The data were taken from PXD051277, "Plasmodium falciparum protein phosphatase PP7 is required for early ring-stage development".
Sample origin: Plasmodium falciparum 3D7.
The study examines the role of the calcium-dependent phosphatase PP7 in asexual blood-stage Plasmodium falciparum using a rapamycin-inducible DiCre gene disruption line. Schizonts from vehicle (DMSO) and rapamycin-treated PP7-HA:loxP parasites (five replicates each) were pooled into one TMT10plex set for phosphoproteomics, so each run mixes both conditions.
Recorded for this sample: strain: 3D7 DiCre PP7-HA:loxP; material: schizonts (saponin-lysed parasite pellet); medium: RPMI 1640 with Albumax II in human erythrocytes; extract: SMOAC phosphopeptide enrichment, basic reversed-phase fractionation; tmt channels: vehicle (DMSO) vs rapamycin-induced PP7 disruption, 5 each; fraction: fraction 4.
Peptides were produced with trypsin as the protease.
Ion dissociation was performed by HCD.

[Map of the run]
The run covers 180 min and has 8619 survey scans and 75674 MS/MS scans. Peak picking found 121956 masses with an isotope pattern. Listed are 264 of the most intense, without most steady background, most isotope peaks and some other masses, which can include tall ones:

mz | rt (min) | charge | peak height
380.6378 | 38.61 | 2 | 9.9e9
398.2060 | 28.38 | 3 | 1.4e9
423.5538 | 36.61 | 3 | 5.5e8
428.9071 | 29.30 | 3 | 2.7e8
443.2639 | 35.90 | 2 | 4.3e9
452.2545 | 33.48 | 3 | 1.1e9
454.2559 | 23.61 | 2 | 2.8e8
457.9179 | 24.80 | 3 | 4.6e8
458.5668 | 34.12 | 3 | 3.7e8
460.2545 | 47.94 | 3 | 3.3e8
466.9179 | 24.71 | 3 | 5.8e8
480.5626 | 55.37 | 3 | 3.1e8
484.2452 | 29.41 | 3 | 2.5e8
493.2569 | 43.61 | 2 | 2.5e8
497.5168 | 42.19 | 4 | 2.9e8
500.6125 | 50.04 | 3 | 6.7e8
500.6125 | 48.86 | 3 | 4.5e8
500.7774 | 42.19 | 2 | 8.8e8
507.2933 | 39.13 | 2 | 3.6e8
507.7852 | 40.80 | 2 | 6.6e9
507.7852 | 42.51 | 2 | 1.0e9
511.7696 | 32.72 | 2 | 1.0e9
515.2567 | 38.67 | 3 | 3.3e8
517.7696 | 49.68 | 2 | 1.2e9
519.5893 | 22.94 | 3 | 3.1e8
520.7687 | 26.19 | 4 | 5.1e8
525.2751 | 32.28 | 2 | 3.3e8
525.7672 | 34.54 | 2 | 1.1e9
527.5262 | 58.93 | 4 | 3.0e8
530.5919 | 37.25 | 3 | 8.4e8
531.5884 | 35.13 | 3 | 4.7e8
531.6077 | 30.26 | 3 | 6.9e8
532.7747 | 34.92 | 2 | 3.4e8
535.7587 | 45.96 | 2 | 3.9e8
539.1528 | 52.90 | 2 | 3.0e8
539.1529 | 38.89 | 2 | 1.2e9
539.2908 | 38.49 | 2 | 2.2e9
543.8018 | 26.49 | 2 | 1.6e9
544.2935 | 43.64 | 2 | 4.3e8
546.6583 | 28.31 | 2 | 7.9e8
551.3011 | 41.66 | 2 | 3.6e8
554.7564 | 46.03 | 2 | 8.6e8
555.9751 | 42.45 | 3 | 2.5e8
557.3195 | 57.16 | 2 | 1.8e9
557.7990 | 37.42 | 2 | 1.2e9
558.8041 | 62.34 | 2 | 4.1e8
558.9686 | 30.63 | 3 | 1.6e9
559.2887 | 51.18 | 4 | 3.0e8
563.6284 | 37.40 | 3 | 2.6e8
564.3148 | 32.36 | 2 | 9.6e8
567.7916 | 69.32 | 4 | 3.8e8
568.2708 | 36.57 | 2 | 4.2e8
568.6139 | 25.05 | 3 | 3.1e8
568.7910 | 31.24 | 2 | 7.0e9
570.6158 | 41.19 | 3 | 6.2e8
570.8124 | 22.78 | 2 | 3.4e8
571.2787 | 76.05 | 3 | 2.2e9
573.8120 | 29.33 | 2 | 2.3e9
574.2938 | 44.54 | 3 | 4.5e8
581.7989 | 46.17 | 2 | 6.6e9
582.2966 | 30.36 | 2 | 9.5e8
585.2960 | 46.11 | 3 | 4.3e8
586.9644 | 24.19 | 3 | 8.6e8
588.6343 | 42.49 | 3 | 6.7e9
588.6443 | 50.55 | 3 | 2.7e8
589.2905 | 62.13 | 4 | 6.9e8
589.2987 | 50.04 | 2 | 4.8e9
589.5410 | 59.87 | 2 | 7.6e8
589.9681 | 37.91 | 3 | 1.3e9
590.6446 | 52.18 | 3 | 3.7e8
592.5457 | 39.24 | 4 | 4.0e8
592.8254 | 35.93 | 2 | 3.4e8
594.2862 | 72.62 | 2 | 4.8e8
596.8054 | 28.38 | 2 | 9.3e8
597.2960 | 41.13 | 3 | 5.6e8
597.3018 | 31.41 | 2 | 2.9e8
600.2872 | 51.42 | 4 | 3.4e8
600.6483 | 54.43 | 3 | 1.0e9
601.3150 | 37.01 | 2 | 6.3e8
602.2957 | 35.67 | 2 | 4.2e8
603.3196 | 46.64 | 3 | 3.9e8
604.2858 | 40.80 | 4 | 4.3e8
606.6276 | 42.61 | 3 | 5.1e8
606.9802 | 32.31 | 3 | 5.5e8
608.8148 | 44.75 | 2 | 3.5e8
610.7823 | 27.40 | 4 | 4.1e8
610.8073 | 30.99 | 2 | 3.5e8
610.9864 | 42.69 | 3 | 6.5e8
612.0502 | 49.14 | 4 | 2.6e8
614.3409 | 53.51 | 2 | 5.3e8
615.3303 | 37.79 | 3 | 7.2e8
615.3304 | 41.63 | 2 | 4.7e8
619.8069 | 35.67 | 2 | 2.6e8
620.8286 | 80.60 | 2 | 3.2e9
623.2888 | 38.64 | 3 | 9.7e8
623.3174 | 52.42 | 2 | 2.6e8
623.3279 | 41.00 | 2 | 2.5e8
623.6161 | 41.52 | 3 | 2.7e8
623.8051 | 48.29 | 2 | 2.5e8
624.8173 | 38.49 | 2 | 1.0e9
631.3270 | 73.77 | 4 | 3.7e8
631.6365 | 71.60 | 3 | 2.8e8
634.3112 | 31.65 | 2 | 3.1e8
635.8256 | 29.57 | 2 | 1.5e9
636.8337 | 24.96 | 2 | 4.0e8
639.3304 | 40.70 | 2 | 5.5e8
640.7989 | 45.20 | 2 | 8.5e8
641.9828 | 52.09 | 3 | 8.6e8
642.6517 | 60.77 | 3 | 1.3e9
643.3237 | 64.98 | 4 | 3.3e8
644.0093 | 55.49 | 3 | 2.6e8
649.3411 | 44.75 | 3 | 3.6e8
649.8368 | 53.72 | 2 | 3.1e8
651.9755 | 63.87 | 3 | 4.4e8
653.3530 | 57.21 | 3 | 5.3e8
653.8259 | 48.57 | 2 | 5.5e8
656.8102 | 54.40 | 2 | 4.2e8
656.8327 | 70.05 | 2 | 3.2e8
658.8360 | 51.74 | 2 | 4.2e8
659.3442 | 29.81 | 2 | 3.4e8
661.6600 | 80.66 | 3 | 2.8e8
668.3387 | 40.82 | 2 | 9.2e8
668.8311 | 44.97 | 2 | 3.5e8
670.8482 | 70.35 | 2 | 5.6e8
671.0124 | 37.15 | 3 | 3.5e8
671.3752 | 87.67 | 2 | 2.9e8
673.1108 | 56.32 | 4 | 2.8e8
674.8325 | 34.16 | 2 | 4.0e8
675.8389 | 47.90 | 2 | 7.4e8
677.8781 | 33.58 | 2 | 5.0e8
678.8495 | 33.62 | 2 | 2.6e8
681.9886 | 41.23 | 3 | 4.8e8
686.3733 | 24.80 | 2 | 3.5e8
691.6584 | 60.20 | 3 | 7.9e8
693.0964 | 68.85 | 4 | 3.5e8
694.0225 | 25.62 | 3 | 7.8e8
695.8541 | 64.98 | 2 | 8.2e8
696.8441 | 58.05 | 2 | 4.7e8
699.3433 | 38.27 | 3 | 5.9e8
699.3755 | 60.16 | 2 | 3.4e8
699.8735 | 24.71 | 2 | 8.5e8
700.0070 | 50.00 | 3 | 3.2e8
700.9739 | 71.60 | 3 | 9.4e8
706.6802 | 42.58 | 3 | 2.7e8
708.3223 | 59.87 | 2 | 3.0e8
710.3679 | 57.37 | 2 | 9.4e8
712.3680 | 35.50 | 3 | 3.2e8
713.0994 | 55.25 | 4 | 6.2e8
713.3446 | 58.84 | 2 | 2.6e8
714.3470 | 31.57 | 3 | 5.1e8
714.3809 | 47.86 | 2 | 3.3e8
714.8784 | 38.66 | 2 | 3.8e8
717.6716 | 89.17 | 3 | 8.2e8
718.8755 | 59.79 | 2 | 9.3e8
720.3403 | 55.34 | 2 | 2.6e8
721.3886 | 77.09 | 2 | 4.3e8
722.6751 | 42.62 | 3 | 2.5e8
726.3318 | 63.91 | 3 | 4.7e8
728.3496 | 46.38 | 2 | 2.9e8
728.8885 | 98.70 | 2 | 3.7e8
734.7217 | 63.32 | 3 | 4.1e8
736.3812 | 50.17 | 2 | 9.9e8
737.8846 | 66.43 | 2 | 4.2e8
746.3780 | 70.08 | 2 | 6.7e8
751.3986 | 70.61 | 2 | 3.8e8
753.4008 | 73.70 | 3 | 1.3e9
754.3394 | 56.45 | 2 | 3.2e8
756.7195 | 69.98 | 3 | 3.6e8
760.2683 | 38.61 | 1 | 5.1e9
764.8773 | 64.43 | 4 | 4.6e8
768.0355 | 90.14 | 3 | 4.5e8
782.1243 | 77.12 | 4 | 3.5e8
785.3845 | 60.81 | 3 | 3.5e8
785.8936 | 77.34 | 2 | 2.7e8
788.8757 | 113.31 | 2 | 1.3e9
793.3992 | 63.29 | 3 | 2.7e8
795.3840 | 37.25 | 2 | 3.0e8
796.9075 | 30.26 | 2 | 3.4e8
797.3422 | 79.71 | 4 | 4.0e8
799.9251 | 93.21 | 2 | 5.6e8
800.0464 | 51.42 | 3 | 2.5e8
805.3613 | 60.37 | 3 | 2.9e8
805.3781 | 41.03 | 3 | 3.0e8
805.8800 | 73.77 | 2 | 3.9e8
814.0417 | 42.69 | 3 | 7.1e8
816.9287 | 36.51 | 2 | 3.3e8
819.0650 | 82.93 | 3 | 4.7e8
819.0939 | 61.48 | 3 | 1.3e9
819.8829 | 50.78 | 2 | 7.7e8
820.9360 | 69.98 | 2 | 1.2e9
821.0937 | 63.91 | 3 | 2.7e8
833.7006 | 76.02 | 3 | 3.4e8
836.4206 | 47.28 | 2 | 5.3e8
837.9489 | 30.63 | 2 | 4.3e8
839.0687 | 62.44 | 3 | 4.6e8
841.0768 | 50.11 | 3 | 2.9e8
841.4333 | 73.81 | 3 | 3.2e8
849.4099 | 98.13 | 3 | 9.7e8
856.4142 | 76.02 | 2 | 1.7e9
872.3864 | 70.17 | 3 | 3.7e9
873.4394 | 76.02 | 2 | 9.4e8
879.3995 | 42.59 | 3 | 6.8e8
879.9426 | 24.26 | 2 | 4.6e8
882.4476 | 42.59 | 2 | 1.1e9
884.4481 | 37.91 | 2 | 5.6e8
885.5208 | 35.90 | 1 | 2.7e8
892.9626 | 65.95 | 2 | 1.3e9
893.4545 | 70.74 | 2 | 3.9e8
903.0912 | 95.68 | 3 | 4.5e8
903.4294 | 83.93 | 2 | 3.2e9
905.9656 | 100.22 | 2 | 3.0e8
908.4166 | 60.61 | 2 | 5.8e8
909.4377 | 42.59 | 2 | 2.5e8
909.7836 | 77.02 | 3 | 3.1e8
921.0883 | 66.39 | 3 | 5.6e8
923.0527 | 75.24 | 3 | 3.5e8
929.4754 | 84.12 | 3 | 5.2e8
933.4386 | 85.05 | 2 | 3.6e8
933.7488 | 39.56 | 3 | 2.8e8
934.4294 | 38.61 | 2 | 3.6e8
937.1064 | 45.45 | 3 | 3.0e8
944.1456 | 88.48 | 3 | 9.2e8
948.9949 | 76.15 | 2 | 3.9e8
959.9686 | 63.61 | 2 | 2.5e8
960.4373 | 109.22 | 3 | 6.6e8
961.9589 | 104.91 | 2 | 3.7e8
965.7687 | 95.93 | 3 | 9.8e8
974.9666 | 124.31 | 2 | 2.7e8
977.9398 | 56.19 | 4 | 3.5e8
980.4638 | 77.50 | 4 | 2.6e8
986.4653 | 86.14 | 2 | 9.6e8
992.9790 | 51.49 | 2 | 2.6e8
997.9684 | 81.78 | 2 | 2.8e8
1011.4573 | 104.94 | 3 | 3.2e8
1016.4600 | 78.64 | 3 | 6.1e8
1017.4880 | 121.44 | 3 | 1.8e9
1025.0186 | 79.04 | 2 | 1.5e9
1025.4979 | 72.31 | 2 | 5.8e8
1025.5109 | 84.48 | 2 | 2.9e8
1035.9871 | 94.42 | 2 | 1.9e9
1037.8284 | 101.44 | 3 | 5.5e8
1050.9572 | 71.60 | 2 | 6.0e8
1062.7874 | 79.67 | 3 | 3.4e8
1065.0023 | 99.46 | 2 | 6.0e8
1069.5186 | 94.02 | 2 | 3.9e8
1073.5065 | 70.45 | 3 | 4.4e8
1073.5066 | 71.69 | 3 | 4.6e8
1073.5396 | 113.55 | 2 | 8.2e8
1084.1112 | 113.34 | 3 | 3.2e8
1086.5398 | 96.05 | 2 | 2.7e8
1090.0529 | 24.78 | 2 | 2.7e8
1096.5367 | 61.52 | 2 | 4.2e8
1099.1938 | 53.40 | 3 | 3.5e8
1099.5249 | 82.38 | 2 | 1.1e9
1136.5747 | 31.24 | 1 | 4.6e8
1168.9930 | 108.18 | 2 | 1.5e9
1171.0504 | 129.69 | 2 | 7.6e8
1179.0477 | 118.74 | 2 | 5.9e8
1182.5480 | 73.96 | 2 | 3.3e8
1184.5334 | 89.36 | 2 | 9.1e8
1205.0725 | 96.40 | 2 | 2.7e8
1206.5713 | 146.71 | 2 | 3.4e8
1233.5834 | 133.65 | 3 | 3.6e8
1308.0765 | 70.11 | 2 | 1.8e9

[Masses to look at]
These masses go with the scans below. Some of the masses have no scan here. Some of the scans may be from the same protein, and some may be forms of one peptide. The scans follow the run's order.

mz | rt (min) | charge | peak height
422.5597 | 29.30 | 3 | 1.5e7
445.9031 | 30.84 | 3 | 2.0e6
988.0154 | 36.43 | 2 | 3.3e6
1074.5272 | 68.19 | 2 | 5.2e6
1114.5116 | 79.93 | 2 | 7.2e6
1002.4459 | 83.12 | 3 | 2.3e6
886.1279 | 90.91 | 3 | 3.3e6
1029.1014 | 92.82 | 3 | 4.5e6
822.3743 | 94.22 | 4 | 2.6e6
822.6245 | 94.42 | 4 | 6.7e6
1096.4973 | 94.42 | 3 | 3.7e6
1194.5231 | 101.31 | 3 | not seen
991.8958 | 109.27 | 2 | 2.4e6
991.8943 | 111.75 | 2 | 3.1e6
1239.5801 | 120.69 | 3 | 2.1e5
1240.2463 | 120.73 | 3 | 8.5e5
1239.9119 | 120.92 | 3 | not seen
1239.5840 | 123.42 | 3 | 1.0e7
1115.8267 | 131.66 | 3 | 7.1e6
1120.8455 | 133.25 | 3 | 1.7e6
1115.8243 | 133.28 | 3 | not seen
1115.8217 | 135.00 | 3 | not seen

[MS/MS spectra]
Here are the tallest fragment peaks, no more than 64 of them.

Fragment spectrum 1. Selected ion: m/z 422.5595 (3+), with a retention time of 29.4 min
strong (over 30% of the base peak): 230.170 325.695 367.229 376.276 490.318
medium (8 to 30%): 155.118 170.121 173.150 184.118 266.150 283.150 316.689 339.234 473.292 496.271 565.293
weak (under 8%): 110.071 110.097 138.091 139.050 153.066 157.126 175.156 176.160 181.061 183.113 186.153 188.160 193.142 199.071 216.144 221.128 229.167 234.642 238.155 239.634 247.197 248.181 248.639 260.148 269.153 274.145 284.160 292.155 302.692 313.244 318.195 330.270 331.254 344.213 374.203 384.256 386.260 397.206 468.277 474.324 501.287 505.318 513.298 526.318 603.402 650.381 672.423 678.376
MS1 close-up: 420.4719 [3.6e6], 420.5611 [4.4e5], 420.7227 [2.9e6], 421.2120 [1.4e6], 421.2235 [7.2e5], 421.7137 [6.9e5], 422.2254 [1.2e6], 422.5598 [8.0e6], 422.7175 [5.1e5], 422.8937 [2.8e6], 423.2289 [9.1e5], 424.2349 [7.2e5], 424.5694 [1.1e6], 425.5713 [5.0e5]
Fragment matches: no assignments
First choice: no peptide assigned

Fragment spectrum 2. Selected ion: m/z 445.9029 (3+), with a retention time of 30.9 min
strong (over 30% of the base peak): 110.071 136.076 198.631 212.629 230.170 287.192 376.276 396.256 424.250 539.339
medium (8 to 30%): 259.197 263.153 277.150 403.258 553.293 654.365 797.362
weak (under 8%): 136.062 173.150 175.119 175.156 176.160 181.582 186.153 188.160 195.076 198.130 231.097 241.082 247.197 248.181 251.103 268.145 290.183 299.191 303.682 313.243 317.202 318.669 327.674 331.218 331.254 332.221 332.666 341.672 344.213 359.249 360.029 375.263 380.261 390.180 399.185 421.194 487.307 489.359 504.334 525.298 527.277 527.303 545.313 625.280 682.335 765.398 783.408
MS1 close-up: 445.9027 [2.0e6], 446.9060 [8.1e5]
Fragment matches: 376.276 [y1]; 539.339 [y2]; 654.365 [y3]; 783.408 [y4]; 287.192 [b1]; 424.250 [b2]; 212.629 [b2++]; 553.293 [b3]; 277.150 [b3++]; 682.335 [b4]; 341.672 [b4++]; 797.362 [b5]; 399.185 [b5++]; 359.249 [y1-NH3]; 765.398 [y4-H2O]; 268.145 [b3-H2O++]; 332.666 [b4-H2O++]; 390.180 [b5-H2O++]; 259.197 [a1]; 396.256 [a2]; 525.298 [a3]; 110.071 [imm H]; 136.076 [imm Y]; 230.170 [intact tag]
First choice: [TMT6plex]-GHEEDYK[TMT6plex], 99%

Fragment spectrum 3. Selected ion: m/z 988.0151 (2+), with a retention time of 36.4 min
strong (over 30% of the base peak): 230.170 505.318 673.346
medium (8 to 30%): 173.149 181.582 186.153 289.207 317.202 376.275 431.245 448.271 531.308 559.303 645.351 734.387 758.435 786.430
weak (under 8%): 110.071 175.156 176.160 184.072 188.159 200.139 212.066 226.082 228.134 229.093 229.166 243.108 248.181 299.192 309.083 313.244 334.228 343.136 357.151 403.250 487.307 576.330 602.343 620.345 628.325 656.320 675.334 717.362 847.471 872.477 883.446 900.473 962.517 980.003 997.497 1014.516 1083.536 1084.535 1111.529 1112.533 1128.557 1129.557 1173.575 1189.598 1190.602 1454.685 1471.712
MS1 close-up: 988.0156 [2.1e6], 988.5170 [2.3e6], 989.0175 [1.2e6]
Fragment matches: 376.275 [y1]; 505.318 [y2]; 620.345 [y3]; 734.387 [y4]; 847.471 [y5]; 1189.598 [y8]; 317.202 [b1]; 431.245 [b2]; 559.303 [b3]; 673.346 [b4]; 786.430 [b5]; 900.473 [b6]; 1014.516 [b7]; 1128.557 [b8]; 487.307 [y2-H2O]; 717.362 [y4-NH3]; 656.320 [b4-NH3]; 883.446 [b6-NH3]; 997.497 [b7-NH3]; 1111.529 [b8-NH3]; 289.207 [a1]; 403.250 [a2]; 531.308 [a3]; 645.351 [a4]; 758.435 [a5]; 872.477 [a6]; 200.139 [int NI-CO]; 228.134 [int NI]; 229.093 [int NN]; 243.108 [int NQ]; 343.136 [int NNN]; 357.151 [int NQN]; 230.170 [intact tag]; 1129.557 [b8 M+1]; 1190.602 [y8 M+1]
First choice: [TMT6plex]-SNQNINNNINDEK[TMT6plex], 99%

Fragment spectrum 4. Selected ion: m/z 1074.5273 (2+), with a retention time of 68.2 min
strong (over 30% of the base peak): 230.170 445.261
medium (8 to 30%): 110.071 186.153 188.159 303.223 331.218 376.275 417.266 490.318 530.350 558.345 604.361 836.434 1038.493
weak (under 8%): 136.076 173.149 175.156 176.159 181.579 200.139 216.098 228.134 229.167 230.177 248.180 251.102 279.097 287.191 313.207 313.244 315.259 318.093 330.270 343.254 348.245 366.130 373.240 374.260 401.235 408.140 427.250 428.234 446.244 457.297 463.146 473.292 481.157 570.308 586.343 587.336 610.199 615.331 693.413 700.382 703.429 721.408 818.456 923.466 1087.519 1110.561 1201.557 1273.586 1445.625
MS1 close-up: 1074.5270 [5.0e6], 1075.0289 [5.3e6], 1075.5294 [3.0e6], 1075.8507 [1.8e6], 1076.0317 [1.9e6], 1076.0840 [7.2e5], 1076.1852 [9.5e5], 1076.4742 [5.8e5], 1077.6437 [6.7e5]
Fragment matches: 376.275 [y1]; 490.318 [y2]; 604.361 [y3]; 703.429 [y4]; 818.456 [y5]; 1110.561 [y7]; 331.218 [b1]; 445.261 [b2]; 558.345 [b3]; 721.408 [b4]; 836.434 [b5]; 923.466 [b6]; 1038.493 [b7]; 1201.557 [b8]; 1445.625 [b10]; 473.292 [y2-NH3]; 587.336 [y3-NH3]; 427.250 [b2-H2O]; 428.234 [b2-NH3]; 303.223 [a1]; 417.266 [a2]; 530.350 [a3]; 693.413 [a4]; 200.139 [int NI-CO]; 228.134 [int NI]; 251.102 [int YD-CO]; 279.097 [int YD]; 318.093 [int DSD]; 366.130 [int YDS]; 408.140 [int DYE]; 481.157 [int YDSD]; 136.076 [imm Y]; 230.170 [intact tag]
First choice: [TMT6plex]-TNIYDSDYEDVNNK[TMT6plex], 99%

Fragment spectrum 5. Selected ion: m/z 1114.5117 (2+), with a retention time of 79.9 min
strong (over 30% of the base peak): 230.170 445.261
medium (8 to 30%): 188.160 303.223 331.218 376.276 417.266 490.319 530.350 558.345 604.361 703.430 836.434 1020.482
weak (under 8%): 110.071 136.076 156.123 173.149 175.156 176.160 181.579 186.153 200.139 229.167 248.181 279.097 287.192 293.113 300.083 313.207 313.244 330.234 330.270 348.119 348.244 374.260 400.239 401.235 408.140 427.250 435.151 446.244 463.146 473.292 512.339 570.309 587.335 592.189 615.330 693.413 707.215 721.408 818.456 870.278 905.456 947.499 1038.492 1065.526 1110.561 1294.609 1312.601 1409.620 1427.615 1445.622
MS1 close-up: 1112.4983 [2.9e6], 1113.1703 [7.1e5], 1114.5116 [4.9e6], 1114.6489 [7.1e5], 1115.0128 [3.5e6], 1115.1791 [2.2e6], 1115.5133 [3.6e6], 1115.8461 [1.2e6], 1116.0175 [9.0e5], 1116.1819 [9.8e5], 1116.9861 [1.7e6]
Against scan 4, the neutral mass is about 79.97 Da heavier. Recurring here: that scan's b4, b5, y1, y2, y3, y4, y5 and y7.
Fragment matches: 376.276 [y1]; 490.319 [y2]; 604.361 [y3]; 703.430 [y4]; 818.456 [y5]; 947.499 [y6]; 1110.561 [y7]; 331.218 [b1]; 445.261 [b2]; 558.345 [b3]; 721.408 [b4]; 836.434 [b5]; 473.292 [y2-NH3]; 587.335 [y3-NH3]; 1294.609 [y9-H3PO4]; 427.250 [b2-H2O]; 905.456 [b6-H3PO4]; 1020.482 [b7-H3PO4]; 1312.601 [b9-H3PO4]; 1427.615 [b10-H3PO4]; 303.223 [a1]; 417.266 [a2]; 530.350 [a3]; 693.413 [a4]; 1065.526 [parent-H3PO4++]; 279.097 [int YD]; 293.113 [int YE]; 408.140 [int DYE]; 136.076 [imm Y]; 230.170 [intact tag]
First choice: [TMT6plex]-TNIYDS[Phospho]DYEDVNNK[TMT6plex], 99%

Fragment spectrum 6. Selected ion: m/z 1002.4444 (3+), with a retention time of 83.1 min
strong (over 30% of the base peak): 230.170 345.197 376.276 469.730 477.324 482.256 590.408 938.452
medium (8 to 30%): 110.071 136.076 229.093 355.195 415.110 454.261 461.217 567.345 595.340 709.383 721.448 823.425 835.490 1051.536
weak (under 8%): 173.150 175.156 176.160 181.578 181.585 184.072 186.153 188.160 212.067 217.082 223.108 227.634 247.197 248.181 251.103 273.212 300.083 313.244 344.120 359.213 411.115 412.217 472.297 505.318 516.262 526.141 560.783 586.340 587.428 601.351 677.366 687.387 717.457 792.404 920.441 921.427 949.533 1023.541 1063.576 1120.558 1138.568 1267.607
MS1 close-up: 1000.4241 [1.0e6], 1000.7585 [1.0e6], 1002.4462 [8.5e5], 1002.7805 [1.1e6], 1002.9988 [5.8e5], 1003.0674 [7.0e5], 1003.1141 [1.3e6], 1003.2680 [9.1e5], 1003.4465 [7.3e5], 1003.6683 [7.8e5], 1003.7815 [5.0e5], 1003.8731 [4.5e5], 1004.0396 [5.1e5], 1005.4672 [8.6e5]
Fragment matches: 376.276 [y1]; 477.324 [y2]; 590.408 [y3]; 721.448 [y4]; 835.490 [y5]; 949.533 [y6]; 1063.576 [y7]; 345.197 [b1]; 482.256 [b2]; 595.340 [b3]; 709.383 [b4]; 355.195 [b4++]; 823.425 [b5]; 412.217 [b5++]; 938.452 [b6]; 469.730 [b6++]; 1051.536 [b7]; 1138.568 [b8]; 1267.607 [b9]; 920.441 [b6-H2O]; 921.427 [b6-NH3]; 461.217 [b6-NH3++]; 1120.558 [b8-H2O]; 560.783 [b8-H2O++]; 454.261 [a2]; 567.345 [a3]; 1023.541 [a7]; 217.082 [int SE]; 229.093 [int NN]; 344.120 [int NND]; 110.071 [imm H]; 136.076 [imm Y]; 230.170 [intact tag]
First choice: [TMT6plex]-DHINNDLSEDS[Phospho]DDYNNNMLTK[TMT6plex], 70%; or [TMT6plex]-DHINNDLSEDSDDY[Phospho]NNNMLTK[TMT6plex], 20%; or [TMT6plex]-DHINNDLS[Phospho]EDSDDYNNNMLTK[TMT6plex], 10%

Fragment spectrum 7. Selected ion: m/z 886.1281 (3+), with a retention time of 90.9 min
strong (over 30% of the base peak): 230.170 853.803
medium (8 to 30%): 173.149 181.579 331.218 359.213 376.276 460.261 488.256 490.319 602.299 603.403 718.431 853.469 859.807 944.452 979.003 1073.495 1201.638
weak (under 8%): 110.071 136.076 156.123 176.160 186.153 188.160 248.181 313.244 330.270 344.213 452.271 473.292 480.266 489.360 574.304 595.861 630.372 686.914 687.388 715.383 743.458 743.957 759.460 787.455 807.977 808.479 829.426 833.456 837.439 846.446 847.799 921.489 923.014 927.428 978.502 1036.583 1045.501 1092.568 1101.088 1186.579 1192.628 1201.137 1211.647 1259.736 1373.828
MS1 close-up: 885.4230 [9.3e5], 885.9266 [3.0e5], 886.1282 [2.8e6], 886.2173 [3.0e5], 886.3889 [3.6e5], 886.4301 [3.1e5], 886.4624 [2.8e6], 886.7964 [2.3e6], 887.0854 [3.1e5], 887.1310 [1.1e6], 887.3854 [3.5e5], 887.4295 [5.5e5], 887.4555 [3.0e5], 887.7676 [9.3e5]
Fragment matches: 376.276 [y1]; 490.319 [y2]; 603.403 [y3]; 718.431 [y4]; 833.456 [y5]; 595.861 [y6++]; 359.213 [b1]; 488.256 [b2]; 602.299 [b3]; 715.383 [b4]; 829.426 [b5]; 944.452 [b6]; 1073.495 [b7]; 1186.579 [b8]; 473.292 [y2-NH3]; 1259.736 [y7-H3PO4]; 630.372 [y7-H3PO4++]; 686.914 [y8-H3PO4++]; 743.458 [y9-H3PO4++]; 807.977 [y10-H3PO4++]; 927.428 [b6-NH3]; 978.502 [b13-H3PO4++]; 331.218 [a1]; 460.261 [a2]; 574.304 [a3]; 687.388 [a4]; 1045.501 [a7]; 853.469 [parent-H3PO4+++]; 230.170 [intact tag]; 743.957 [y9-H3PO4++ M+1]; 808.479 [y10-H3PO4++ M+1]; 979.003 [b13-H3PO4++ M+1]
First choice: [TMT6plex]-EENLNDELLS[Phospho]K[TMT6plex]DDINK[TMT6plex], 99%

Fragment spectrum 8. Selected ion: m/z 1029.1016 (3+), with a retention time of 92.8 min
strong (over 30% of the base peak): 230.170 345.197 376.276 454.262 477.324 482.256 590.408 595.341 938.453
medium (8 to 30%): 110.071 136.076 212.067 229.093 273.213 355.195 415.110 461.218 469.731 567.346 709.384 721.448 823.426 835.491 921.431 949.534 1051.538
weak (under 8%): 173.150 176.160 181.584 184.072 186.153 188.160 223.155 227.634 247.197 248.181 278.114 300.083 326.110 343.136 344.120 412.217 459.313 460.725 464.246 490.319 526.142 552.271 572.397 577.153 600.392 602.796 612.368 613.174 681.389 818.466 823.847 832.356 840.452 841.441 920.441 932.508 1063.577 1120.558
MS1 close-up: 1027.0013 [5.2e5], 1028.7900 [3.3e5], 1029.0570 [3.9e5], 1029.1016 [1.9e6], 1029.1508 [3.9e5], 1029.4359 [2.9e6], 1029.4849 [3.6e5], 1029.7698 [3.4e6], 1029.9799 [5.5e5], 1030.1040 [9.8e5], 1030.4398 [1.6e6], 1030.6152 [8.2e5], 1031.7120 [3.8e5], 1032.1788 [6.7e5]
Fragment matches: 376.276 [y1]; 477.324 [y2]; 590.408 [y3]; 721.448 [y4]; 835.491 [y5]; 949.534 [y6]; 1063.577 [y7]; 345.197 [b1]; 482.256 [b2]; 595.341 [b3]; 709.384 [b4]; 355.195 [b4++]; 823.426 [b5]; 412.217 [b5++]; 938.453 [b6]; 469.731 [b6++]; 1051.538 [b7]; 459.313 [y2-H2O]; 572.397 [y3-H2O]; 818.466 [y5-NH3]; 932.508 [y6-NH3]; 464.246 [b2-H2O]; 920.441 [b6-H2O]; 921.431 [b6-NH3]; 460.725 [b6-H2O++]; 461.218 [b6-NH3++]; 1120.558 [b8-H3PO4]; 454.262 [a2]; 567.346 [a3]; 681.389 [a4]; 229.093 [int NN]; 278.114 [int YN]; 343.136 [int NNN]; 344.120 [int NND]; 110.071 [imm H]; 136.076 [imm Y]; 230.170 [intact tag]
First choice: [TMT6plex]-DHINNDLS[Phospho]EDS[Phospho]DDYNNNMLTK[TMT6plex], 50%; or [TMT6plex]-DHINNDLS[Phospho]EDSDDY[Phospho]NNNMLTK[TMT6plex], 30%; or [TMT6plex]-DHINNDLSEDS[Phospho]DDY[Phospho]NNNMLTK[TMT6plex], 15%

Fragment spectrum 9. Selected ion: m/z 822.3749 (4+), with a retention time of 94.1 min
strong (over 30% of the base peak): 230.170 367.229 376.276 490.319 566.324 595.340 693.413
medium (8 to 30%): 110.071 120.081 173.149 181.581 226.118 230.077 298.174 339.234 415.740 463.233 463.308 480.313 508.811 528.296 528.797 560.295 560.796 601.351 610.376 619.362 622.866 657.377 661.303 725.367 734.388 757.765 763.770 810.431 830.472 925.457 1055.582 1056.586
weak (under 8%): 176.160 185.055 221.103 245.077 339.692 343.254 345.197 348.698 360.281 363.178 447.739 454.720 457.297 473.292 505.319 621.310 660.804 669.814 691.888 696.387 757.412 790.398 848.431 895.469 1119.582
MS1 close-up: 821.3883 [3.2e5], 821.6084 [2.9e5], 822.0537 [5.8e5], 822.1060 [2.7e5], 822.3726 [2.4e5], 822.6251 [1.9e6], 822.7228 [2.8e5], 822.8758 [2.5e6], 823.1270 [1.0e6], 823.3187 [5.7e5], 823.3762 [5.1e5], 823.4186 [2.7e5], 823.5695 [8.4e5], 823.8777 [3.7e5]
Fragment matches: 376.276 [y1]; 463.308 [y2]; 610.376 [y3]; 757.412 [y4]; 447.739 [y5++]; 1119.582 [y7]; 560.295 [y7++]; 367.229 [b1]; 480.313 [b2]; 595.340 [b3]; 298.174 [b3++]; 696.387 [b4]; 348.698 [b4++]; 810.431 [b5]; 925.457 [b6]; 463.233 [b6++]; 693.413 [y4-CH4SO]; 830.472 [y5-CH4SO]; 415.740 [y5-CH4SO++]; 1055.582 [y7-CH4SO]; 528.296 [y7-CH4SO++]; 339.692 [b4-H2O++]; 454.720 [b6-NH3++]; 339.234 [a1]; 363.178 [int PQH]; 110.071 [imm H]; 120.081 [imm F]; 230.170 [intact tag]; 528.797 [y7-CH4SO++ M+1]; 560.796 [y7++ M+1]; 1056.586 [y7-CH4SO M+1]
First choice: [TMT6plex]-HIDTNDLS[Phospho]DDENLDNFPQHM[Oxidation]FSK[TMT6plex], 99%

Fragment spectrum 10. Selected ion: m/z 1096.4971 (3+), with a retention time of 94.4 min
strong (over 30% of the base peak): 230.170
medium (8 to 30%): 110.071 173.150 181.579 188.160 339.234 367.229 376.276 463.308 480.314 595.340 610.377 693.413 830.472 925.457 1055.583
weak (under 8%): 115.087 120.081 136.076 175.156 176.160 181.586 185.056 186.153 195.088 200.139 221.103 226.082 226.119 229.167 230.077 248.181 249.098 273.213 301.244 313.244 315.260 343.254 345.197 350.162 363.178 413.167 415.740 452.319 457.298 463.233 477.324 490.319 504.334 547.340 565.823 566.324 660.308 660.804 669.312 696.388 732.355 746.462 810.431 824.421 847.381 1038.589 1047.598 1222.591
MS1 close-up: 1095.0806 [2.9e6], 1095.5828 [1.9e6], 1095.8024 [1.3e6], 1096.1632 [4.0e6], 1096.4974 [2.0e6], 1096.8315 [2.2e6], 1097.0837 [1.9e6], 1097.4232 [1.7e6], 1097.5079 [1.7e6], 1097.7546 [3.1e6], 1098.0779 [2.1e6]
Fragment matches: 376.276 [y1]; 463.308 [y2]; 610.377 [y3]; 367.229 [b1]; 480.314 [b2]; 595.340 [b3]; 696.388 [b4]; 810.431 [b5]; 925.457 [b6]; 463.233 [b6++]; 693.413 [y4-CH4SO]; 830.472 [y5-CH4SO]; 1055.583 [y7-CH4SO]; 1222.591 [b9-H3PO4]; 669.312 [b10-H3PO4++]; 339.234 [a1]; 452.319 [a2]; 363.178 [int PQH]; 110.071 [imm H]; 120.081 [imm F]; 230.170 [intact tag]
First choice: [TMT6plex]-HIDTNDLS[Phospho]DDENLDNFPQHM[Oxidation]FSK[TMT6plex] at M+1, 95%

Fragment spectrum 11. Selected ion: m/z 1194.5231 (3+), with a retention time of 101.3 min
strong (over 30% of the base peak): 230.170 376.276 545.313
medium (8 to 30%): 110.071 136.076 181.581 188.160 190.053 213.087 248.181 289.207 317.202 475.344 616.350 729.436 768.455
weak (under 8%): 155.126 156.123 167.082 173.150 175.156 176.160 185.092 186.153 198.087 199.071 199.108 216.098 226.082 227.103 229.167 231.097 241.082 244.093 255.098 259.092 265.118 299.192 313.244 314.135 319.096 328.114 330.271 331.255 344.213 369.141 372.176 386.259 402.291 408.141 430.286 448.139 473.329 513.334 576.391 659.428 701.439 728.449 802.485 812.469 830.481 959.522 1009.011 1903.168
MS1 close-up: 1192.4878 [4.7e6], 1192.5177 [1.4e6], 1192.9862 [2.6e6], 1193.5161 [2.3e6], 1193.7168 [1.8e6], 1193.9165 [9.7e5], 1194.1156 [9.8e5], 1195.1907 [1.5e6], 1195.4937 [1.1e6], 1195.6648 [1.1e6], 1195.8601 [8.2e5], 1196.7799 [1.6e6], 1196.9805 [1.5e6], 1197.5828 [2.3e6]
Fragment matches: no assignments
First choice: unknown

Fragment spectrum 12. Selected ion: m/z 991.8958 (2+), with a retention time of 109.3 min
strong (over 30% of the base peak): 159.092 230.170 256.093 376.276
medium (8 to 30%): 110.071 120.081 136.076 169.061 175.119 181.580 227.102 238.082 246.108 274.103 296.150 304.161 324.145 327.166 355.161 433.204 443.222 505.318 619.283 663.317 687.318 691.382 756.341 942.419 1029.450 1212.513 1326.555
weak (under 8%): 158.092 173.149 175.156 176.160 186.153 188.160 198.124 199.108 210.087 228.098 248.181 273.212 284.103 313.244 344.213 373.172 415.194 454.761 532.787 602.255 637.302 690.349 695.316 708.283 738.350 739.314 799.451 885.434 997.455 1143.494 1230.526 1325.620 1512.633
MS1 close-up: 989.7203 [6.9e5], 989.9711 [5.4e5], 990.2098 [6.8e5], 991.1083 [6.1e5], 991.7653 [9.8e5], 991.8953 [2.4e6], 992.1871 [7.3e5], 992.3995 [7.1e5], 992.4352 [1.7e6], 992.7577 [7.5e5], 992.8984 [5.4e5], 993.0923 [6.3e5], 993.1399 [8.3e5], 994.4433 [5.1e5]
Fragment matches: 175.119 [y1]; 304.161 [y2]; 433.204 [y3]; 619.283 [y4]; 756.341 [y5]; 942.419 [y6]; 1029.450 [y7]; 1143.494 [y8]; 274.103 [b3]; 373.172 [b4]; 158.092 [y1-NH3]; 415.194 [y3-H2O]; 602.255 [y4-NH3]; 739.314 [y5-NH3]; 1212.513 [y9-H3PO4]; 1326.555 [y10-H3PO4]; 1512.633 [y11-H3PO4]; 169.061 [b2-H2O]; 256.093 [b3-H2O]; 355.161 [b4-H2O]; 246.108 [a3]; 296.150 [int WH-CO]; 324.145 [int WH]; 110.071 [imm H]; 159.092 [imm W]
First choice: [Acetyl]-SGSVWNS[Phospho]NSWHWEER, 99%

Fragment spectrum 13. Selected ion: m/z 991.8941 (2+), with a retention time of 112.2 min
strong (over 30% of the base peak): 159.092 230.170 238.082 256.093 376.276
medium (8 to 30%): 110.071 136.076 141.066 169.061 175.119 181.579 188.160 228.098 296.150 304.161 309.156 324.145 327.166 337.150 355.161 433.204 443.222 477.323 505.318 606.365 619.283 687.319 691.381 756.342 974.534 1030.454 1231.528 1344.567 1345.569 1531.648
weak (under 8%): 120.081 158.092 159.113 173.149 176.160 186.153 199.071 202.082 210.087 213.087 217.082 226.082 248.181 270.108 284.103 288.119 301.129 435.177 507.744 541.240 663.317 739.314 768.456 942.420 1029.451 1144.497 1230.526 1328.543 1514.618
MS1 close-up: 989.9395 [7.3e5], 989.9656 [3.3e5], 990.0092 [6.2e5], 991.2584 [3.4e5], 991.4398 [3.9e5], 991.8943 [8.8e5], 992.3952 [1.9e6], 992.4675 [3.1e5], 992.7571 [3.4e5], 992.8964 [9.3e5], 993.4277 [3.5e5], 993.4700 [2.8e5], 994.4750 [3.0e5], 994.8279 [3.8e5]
The same precursor as scan 12, but 3 min later. A modification may sit on another residue here, which would move the fragments between the two sites. Shared peaks include that scan's y1, y2, y3, y4, y5, y6 and y7.
Fragment matches: 175.119 [y1]; 304.161 [y2]; 433.204 [y3]; 619.283 [y4]; 756.342 [y5]; 942.420 [y6]; 1029.451 [y7]; 1230.526 [y9]; 1344.567 [y10]; 158.092 [y1-NH3]; 739.314 [y5-NH3]; 169.061 [b2-H2O]; 256.093 [b3-H3PO4]; 355.161 [b4-H3PO4]; 541.240 [b5-H3PO4]; 110.071 [imm H]; 159.092 [imm W]
First choice: [Acetyl]-SGS[Phospho]VWNSNSWHWEER, 55%; or [Acetyl]-S[Phospho]GSVWNSNSWHWEER, 45%

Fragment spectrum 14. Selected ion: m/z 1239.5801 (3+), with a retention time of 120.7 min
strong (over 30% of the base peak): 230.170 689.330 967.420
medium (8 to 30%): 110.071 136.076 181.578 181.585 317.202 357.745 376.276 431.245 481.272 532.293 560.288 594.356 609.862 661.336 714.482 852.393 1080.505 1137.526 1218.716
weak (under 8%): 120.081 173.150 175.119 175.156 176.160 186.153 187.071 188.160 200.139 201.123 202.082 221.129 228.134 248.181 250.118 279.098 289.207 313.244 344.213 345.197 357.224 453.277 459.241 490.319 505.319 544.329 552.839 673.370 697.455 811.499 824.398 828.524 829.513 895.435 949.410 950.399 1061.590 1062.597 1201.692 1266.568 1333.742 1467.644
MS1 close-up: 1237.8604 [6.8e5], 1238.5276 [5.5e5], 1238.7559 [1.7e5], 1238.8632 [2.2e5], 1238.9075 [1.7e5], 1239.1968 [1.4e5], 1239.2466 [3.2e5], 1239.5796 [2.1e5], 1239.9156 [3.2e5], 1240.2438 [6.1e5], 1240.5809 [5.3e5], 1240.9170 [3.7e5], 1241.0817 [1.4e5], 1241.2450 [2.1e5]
Fragment matches: 175.119 [y1]; 317.202 [b1]; 431.245 [b2]; 560.288 [b3]; 689.330 [b4]; 852.393 [b5]; 967.420 [b6]; 1080.505 [b7]; 1137.526 [b8]; 1266.568 [b9]; 1467.644 [b11]; 357.224 [y3-H3PO4]; 714.482 [y4-H3PO4]; 357.745 [y4-H3PO4++]; 828.524 [y5-H3PO4]; 552.839 [y7-H3PO4++]; 1218.716 [y8-H3PO4]; 609.862 [y8-H3PO4++]; 949.410 [b6-H2O]; 950.399 [b6-NH3]; 289.207 [a1]; 532.293 [a3]; 661.336 [a4]; 824.398 [a5]; 187.071 [int GE]; 200.139 [int NI-CO]; 202.082 [int SN]; 228.134 [int NI]; 279.098 [int YD]; 120.081 [imm F]; 136.076 [imm Y]; 230.170 [intact tag]
First choice: [TMT6plex]-SNEEYDIGESNIEATFEENNYLNK[TMT6plex]LS[Phospho]R, 99%

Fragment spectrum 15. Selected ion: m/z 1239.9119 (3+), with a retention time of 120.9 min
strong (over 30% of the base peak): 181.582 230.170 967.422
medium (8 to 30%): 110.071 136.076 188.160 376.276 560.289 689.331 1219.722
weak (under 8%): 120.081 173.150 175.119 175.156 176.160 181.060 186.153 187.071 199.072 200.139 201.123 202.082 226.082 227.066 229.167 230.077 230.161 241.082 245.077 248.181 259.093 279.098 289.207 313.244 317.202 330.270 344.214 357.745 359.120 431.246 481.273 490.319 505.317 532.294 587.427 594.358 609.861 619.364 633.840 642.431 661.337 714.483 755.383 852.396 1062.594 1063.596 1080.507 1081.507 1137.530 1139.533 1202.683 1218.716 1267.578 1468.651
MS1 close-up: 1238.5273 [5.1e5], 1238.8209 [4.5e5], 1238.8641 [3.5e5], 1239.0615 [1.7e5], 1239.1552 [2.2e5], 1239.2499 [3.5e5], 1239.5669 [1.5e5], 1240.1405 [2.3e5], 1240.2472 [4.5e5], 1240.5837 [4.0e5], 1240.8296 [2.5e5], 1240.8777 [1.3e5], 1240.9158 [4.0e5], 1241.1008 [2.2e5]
Fragment matches: 175.119 [y1]; 317.202 [b1]; 431.246 [b2]; 560.289 [b3]; 689.331 [b4]; 852.396 [b5]; 967.422 [b6]; 1080.507 [b7]; 1137.530 [b8]; 714.483 [y4-H3PO4]; 357.745 [y4-H3PO4++]; 1218.716 [y8-H3PO4]; 609.861 [y8-H3PO4++]; 289.207 [a1]; 532.294 [a3]; 661.337 [a4]; 120.081 [imm F]; 136.076 [imm Y]; 230.170 [intact tag]; 1081.507 [b7 M+1]; 1219.722 [y8-H3PO4 M+1]
First choice: [TMT6plex]-SNEEYDIGESNIEATFEENNYLNK[TMT6plex]LS[Phospho]R at M+1, 90%

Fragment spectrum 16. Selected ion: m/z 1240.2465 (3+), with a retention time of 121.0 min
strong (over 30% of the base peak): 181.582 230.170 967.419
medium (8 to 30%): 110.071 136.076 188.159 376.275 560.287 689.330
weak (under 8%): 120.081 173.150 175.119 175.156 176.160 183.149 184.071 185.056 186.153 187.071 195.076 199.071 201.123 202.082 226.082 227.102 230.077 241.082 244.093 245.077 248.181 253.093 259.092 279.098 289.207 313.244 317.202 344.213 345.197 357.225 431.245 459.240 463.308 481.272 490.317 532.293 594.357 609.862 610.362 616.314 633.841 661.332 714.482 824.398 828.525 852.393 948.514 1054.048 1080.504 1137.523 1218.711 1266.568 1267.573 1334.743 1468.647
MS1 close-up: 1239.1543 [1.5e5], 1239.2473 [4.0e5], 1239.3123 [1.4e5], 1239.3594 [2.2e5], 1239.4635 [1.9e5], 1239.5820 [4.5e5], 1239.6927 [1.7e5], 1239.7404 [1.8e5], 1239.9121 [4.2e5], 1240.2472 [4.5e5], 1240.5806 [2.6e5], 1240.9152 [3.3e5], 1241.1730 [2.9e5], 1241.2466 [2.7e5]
Fragment matches: 175.119 [y1]; 317.202 [b1]; 431.245 [b2]; 560.287 [b3]; 689.330 [b4]; 852.393 [b5]; 967.419 [b6]; 1080.504 [b7]; 1137.523 [b8]; 1266.568 [b9]; 357.225 [y3-H3PO4]; 714.482 [y4-H3PO4]; 828.525 [y5-H3PO4]; 1218.711 [y8-H3PO4]; 609.862 [y8-H3PO4++]; 289.207 [a1]; 532.293 [a3]; 661.332 [a4]; 824.398 [a5]; 120.081 [imm F]; 136.076 [imm Y]; 230.170 [intact tag]; 610.362 [y8-H3PO4++ M+1]; 1267.573 [b9 M+1]
First choice: [TMT6plex]-SNEEYDIGESNIEATFEENNYLNK[TMT6plex]LS[Phospho]R at M+2, 95%

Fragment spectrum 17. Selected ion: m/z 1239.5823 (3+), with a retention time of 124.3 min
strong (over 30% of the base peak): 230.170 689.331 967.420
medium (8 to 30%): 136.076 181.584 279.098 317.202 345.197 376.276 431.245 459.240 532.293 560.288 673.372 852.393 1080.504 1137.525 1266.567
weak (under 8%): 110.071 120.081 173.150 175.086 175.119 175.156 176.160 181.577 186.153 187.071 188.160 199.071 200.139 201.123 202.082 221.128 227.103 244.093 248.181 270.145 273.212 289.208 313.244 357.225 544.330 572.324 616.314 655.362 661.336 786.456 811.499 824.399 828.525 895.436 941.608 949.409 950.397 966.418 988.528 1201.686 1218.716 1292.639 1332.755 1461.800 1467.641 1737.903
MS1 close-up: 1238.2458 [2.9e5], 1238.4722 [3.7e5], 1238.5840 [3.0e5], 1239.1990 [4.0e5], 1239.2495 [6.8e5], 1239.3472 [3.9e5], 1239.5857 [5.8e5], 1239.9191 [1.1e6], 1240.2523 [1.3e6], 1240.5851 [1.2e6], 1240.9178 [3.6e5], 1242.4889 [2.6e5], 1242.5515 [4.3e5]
Same precursor as scan 14, but 4 min later. The peaks in common include scan 14's b4, b5, b6, b7, b8, b9, b11 and y1.
Fragment matches: 175.119 [y1]; 317.202 [b1]; 431.245 [b2]; 560.288 [b3]; 689.331 [b4]; 852.393 [b5]; 967.420 [b6]; 1080.504 [b7]; 1137.525 [b8]; 1266.567 [b9]; 1467.641 [b11]; 357.225 [y3-H3PO4]; 828.525 [y5-H3PO4]; 941.608 [y6-H3PO4]; 1218.716 [y8-H3PO4]; 1332.755 [y9-H3PO4]; 1461.800 [y10-H3PO4]; 1737.903 [y12-H3PO4]; 949.409 [b6-H2O]; 950.397 [b6-NH3]; 289.208 [a1]; 532.293 [a3]; 661.336 [a4]; 824.399 [a5]; 187.071 [int GE]; 202.082 [int SN]; 244.093 [int NE]; 279.098 [int YD]; 120.081 [imm F]; 136.076 [imm Y]; 230.170 [intact tag]
First choice: [TMT6plex]-SNEEYDIGESNIEATFEENNYLNK[TMT6plex]LS[Phospho]R, 99%

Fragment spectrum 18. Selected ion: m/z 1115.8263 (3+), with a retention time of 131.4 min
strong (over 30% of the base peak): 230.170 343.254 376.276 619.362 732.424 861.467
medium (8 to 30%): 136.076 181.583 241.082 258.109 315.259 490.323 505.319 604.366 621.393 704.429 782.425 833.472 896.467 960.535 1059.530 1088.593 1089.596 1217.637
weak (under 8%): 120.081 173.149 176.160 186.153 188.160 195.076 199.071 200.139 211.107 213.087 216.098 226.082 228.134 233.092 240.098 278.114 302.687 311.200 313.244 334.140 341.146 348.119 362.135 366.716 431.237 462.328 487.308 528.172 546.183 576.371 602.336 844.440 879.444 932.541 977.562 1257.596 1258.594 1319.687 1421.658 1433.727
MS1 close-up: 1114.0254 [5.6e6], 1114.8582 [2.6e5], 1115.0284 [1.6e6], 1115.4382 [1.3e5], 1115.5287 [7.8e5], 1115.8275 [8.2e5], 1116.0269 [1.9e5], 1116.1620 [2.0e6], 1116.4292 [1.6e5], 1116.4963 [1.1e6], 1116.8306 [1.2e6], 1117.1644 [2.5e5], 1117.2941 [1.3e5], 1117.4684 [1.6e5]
Fragment matches: 376.276 [y1]; 505.319 [y2]; 619.362 [y3]; 782.425 [y4]; 896.467 [y5]; 1059.530 [y6]; 343.254 [b1]; 490.323 [b2]; 604.366 [b3]; 732.424 [b4]; 861.467 [b5]; 960.535 [b6]; 1088.593 [b7]; 1217.637 [b8]; 487.308 [y2-H2O]; 602.336 [y3-NH3]; 879.444 [y5-NH3]; 1257.596 [y8-H3PO4]; 844.440 [b5-NH3]; 315.259 [a1]; 462.328 [a2]; 576.371 [a3]; 704.429 [a4]; 833.472 [a5]; 932.541 [a6]; 200.139 [int VQ-CO]; 216.098 [int TN]; 228.134 [int VQ]; 240.098 [int QE-H2O]; 258.109 [int QE]; 278.114 [int YN]; 120.081 [imm F]; 136.076 [imm Y]; 230.170 [intact tag]; 1089.596 [b7 M+1]; 1258.594 [y8-H3PO4 M+1]
First choice: [TMT6plex]-IFNQEVQETNIS[Phospho]DYS[Phospho]EYNYNEK[TMT6plex], 35%; or [TMT6plex]-IFNQEVQET[Phospho]NISDYS[Phospho]EYNYNEK[TMT6plex], 25%; or [TMT6plex]-IFNQEVQETNISDY[Phospho]S[Phospho]EYNYNEK[TMT6plex], 15%; or [TMT6plex]-IFNQEVQET[Phospho]NIS[Phospho]DYSEYNYNEK[TMT6plex], 10%

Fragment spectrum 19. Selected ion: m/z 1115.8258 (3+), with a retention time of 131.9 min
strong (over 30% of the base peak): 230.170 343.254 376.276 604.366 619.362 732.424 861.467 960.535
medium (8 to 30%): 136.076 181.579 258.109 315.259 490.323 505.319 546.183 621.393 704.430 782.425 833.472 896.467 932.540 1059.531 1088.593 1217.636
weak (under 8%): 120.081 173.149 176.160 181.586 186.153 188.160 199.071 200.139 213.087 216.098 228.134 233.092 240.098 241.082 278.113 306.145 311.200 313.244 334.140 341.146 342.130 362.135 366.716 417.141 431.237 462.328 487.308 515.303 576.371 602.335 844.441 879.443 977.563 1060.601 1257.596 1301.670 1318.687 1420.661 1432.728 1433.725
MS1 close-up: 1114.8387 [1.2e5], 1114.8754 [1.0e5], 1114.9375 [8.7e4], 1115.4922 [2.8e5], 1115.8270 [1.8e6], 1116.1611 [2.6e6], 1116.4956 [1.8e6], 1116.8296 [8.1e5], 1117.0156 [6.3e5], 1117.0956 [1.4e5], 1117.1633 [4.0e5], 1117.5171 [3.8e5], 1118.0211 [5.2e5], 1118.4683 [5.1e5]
Fragment matches: 376.276 [y1]; 505.319 [y2]; 619.362 [y3]; 782.425 [y4]; 896.467 [y5]; 1059.531 [y6]; 343.254 [b1]; 490.323 [b2]; 604.366 [b3]; 732.424 [b4]; 861.467 [b5]; 960.535 [b6]; 1088.593 [b7]; 1217.636 [b8]; 1318.687 [b9]; 1432.728 [b10]; 487.308 [y2-H2O]; 602.335 [y3-NH3]; 879.443 [y5-NH3]; 1257.596 [y8-H3PO4]; 1420.661 [y9-H3PO4]; 844.441 [b5-NH3]; 315.259 [a1]; 462.328 [a2]; 576.371 [a3]; 704.430 [a4]; 833.472 [a5]; 932.540 [a6]; 1060.601 [a7]; 200.139 [int VQ-CO]; 216.098 [int TN]; 228.134 [int VQ]; 240.098 [int QE-H2O]; 258.109 [int QE]; 278.113 [int YN]; 120.081 [imm F]; 136.076 [imm Y]; 230.170 [intact tag]; 1433.725 [b10 M+1]
First choice: [TMT6plex]-IFNQEVQETNIS[Phospho]DYS[Phospho]EYNYNEK[TMT6plex], 90%; or [TMT6plex]-IFNQEVQETNISDY[Phospho]S[Phospho]EYNYNEK[TMT6plex], 5%

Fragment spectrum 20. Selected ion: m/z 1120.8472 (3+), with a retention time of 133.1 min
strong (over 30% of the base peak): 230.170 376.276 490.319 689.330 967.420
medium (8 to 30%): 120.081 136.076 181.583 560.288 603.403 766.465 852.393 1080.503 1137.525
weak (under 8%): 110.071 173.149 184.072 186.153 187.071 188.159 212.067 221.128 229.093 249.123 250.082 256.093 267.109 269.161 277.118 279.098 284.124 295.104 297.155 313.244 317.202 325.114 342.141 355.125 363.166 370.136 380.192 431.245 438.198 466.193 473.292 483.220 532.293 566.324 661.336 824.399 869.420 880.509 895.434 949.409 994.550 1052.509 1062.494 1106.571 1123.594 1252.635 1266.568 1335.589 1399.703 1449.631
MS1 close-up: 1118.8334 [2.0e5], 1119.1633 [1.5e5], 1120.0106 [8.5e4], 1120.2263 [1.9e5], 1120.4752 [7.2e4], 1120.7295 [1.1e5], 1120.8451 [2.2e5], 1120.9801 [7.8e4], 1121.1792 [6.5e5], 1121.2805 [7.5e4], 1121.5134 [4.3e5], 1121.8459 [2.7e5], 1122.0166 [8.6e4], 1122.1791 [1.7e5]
Compared with scan 14, the neutral mass is about 356.20 Da lighter. Recurring here: scan 14's b2, b3, b4, b5, b6, b7, b8 and b9.
Fragment matches: 376.276 [y1]; 490.319 [y2]; 603.403 [y3]; 766.465 [y4]; 880.509 [y5]; 994.550 [y6]; 1123.594 [y7]; 1252.635 [y8]; 1399.703 [y9]; 317.202 [b1]; 431.245 [b2]; 560.288 [b3]; 689.330 [b4]; 852.393 [b5]; 967.420 [b6]; 1080.503 [b7]; 1137.525 [b8]; 1266.568 [b9]; 473.292 [y2-NH3]; 1106.571 [y7-NH3]; 949.409 [b6-H2O]; 1062.494 [b7-H2O]; 1335.589 [b10-H3PO4]; 1449.631 [b11-H3PO4]; 532.293 [a3]; 661.336 [a4]; 824.399 [a5]; 1052.509 [a7]; 187.071 [int GE]; 221.128 [int TF-CO]; 229.093 [int NN]; 249.123 [int TF]; 277.118 [int FE]; 279.098 [int YD]; 120.081 [imm F]; 136.076 [imm Y]; 230.170 [intact tag]
First choice: [TMT6plex]-SNEEYDIGES[Phospho]NIEATFEENNYLNK[TMT6plex], 85%; or [TMT6plex]-SNEEYDIGESNIEAT[Phospho]FEENNYLNK[TMT6plex], 15%

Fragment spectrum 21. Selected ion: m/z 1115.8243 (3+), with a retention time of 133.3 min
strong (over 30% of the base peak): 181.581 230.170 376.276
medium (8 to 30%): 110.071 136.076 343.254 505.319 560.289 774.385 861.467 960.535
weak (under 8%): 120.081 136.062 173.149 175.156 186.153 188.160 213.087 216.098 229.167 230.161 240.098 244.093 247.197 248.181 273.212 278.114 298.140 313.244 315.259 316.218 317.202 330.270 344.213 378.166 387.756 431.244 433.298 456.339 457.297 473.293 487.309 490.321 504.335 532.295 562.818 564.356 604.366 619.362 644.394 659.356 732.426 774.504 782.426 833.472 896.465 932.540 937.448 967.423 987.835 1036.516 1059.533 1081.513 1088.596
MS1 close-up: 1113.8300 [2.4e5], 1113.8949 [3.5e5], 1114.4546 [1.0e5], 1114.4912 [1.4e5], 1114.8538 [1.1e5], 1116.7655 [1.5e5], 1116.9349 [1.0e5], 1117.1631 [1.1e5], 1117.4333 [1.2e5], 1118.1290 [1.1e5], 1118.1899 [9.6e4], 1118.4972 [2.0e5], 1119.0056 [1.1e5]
Fragment matches: 376.276 [y1]; 505.319 [y2]; 619.362 [y3]; 782.426 [y4]; 896.465 [y5]; 1059.533 [y6]; 343.254 [b1]; 490.321 [b2]; 604.366 [b3]; 732.426 [b4]; 861.467 [b5]; 960.535 [b6]; 1088.596 [b7]; 487.309 [y2-H2O]; 315.259 [a1]; 833.472 [a5]; 932.540 [a6]; 120.081 [imm F]; 136.076 [imm Y]; 230.170 [intact tag]
First choice: [TMT6plex]-IFNQEVQETNIS[Phospho]DYS[Phospho]EYNYNEK[TMT6plex], 20%; or [TMT6plex]-IFNQEVQET[Phospho]NIS[Phospho]DYSEYNYNEK[TMT6plex], 20%; or [TMT6plex]-IFNQEVQET[Phospho]NISDYS[Phospho]EYNYNEK[TMT6plex], 20%; or [TMT6plex]-IFNQEVQETNISDY[Phospho]S[Phospho]EYNYNEK[TMT6plex], 15%

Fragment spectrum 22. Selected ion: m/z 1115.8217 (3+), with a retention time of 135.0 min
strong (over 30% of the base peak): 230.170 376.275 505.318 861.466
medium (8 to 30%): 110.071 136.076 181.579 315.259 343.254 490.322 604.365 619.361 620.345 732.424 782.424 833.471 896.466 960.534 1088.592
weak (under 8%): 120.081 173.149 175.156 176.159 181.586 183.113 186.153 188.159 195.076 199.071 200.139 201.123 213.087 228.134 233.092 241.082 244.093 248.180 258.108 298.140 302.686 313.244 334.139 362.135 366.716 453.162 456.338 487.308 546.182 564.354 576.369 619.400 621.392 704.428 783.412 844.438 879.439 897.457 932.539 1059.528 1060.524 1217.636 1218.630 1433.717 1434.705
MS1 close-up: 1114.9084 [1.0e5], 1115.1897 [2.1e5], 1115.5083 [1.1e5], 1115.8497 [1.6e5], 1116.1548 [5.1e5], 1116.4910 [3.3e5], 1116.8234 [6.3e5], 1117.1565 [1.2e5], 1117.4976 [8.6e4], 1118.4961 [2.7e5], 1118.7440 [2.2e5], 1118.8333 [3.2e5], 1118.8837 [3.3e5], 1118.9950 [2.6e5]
Fragment matches: 376.275 [y1]; 505.318 [y2]; 619.361 [y3]; 782.424 [y4]; 896.466 [y5]; 1059.528 [y6]; 343.254 [b1]; 490.322 [b2]; 604.365 [b3]; 732.424 [b4]; 861.466 [b5]; 960.534 [b6]; 1088.592 [b7]; 1217.636 [b8]; 487.308 [y2-H2O]; 879.439 [y5-NH3]; 844.438 [b5-NH3]; 315.259 [a1]; 576.369 [a3]; 704.428 [a4]; 833.471 [a5]; 932.539 [a6]; 200.139 [int VQ-CO]; 228.134 [int VQ]; 244.093 [int NE]; 258.108 [int QE]; 120.081 [imm F]; 136.076 [imm Y]; 230.170 [intact tag]; 1060.524 [y6 M+1]; 1218.630 [b8 M+1]
First choice: [TMT6plex]-IFNQEVQETNIS[Phospho]DYS[Phospho]EYNYNEK[TMT6plex], 25%; or [TMT6plex]-IFNQEVQETNISDY[Phospho]S[Phospho]EYNYNEK[TMT6plex], 15%; or [TMT6plex]-IFNQEVQET[Phospho]NISDYS[Phospho]EYNYNEK[TMT6plex], 15%; or [TMT6plex]-IFNQEVQET[Phospho]NIS[Phospho]DYSEYNYNEK[TMT6plex], 15%

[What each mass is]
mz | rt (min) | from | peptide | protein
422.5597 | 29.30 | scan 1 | unknown | -
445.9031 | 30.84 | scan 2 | [TMT6plex]-GHEEDYK[TMT6plex] | Erythrocyte binding antigen-140 (Q76NM5)
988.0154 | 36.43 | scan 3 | [TMT6plex]-SNQNINNNINDEK[TMT6plex] | Activator of Hsp90 ATPase (O97244)
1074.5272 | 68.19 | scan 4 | [TMT6plex]-TNIYDSDYEDVNNK[TMT6plex] | Erythrocyte binding antigen-140 (Q76NM5)
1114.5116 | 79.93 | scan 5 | [TMT6plex]-TNIYDS[Phospho]DYEDVNNK[TMT6plex] | Erythrocyte binding antigen-140 (Q76NM5)
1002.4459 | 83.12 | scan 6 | [TMT6plex]-DHINNDLSEDS[Phospho]DDYNNNMLTK[TMT6plex] (site uncertain) | DNA replication ATP-dependent helicase/nuclease DNA2, putative (Q8IIT6)
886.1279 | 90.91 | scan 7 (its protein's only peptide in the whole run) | [TMT6plex]-EENLNDELLS[Phospho]K[TMT6plex]DDINK[TMT6plex] | DNA ligase (Q8IES4) (rests on one peptide)
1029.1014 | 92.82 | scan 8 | [TMT6plex]-DHINNDLS[Phospho]EDS[Phospho]DDYNNNMLTK[TMT6plex] (site uncertain) | DNA replication ATP-dependent helicase/nuclease DNA2, putative (Q8IIT6)
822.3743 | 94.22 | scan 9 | [TMT6plex]-HIDTNDLS[Phospho]DDENLDNFPQHM[Oxidation]FSK[TMT6plex] | DNA replication ATP-dependent helicase/nuclease DNA2, putative (Q8IIT6)
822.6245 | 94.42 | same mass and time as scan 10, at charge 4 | [TMT6plex]-HIDTNDLS[Phospho]DDENLDNFPQHM[Oxidation]FSK[TMT6plex] at M+1 | DNA replication ATP-dependent helicase/nuclease DNA2, putative (Q8IIT6)
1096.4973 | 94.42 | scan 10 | [TMT6plex]-HIDTNDLS[Phospho]DDENLDNFPQHM[Oxidation]FSK[TMT6plex] at M+1 | DNA replication ATP-dependent helicase/nuclease DNA2, putative (Q8IIT6)
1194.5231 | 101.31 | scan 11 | unknown | -
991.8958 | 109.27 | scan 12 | [Acetyl]-SGSVWNS[Phospho]NSWHWEER | Activator of Hsp90 ATPase (O97244)
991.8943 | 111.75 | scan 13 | [Acetyl]-SGS[Phospho]VWNSNSWHWEER (site uncertain) | Activator of Hsp90 ATPase (O97244)
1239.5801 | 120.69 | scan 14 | [TMT6plex]-SNEEYDIGESNIEATFEENNYLNK[TMT6plex]LS[Phospho]R | Erythrocyte binding antigen-140 (Q76NM5)
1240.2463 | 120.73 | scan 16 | [TMT6plex]-SNEEYDIGESNIEATFEENNYLNK[TMT6plex]LS[Phospho]R at M+2 | Erythrocyte binding antigen-140 (Q76NM5)
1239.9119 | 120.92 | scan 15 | [TMT6plex]-SNEEYDIGESNIEATFEENNYLNK[TMT6plex]LS[Phospho]R at M+1 | Erythrocyte binding antigen-140 (Q76NM5)
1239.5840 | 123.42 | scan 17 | [TMT6plex]-SNEEYDIGESNIEATFEENNYLNK[TMT6plex]LS[Phospho]R | Erythrocyte binding antigen-140 (Q76NM5)
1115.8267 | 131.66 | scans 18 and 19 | [TMT6plex]-IFNQEVQETNIS[Phospho]DYS[Phospho]EYNYNEK[TMT6plex] (site uncertain) | Erythrocyte binding antigen-140 (Q76NM5)
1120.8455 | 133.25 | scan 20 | [TMT6plex]-SNEEYDIGES[Phospho]NIEATFEENNYLNK[TMT6plex] (site uncertain) | Erythrocyte binding antigen-140 (Q76NM5)
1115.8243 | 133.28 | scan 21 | [TMT6plex]-IFNQEVQETNIS[Phospho]DYS[Phospho]EYNYNEK[TMT6plex] (only a guess) | Erythrocyte binding antigen-140 (Q76NM5), if the peptide is right
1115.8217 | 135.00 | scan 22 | [TMT6plex]-IFNQEVQETNIS[Phospho]DYS[Phospho]EYNYNEK[TMT6plex] (only a guess) | Erythrocyte binding antigen-140 (Q76NM5), if the peptide is right

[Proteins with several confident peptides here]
- Scans 2, 4, 5, 14, 15, 16, 17, 18, 19 and 20: 5 peptides of Erythrocyte binding antigen-140 (PF3D7_1301600, Q76NM5). These scans cover residues 55-68, 499-505 and 1159-1207 of its 1210 residues. Scans 21 and 22 may belong here too.
- Scans 3, 12 and 13: 2 peptides of Activator of Hsp90 ATPase (PF3D7_0306200, O97244). These scans cover residues 2-16 and 184-196 of its 349 residues.
- Scans 6, 8, 9 and 10: 2 peptides of DNA replication ATP-dependent helicase/nuclease DNA2, putative (PF3D7_1106700, Q8IIT6). These scans cover residues 77-99 and 825-845 of its 1024 residues.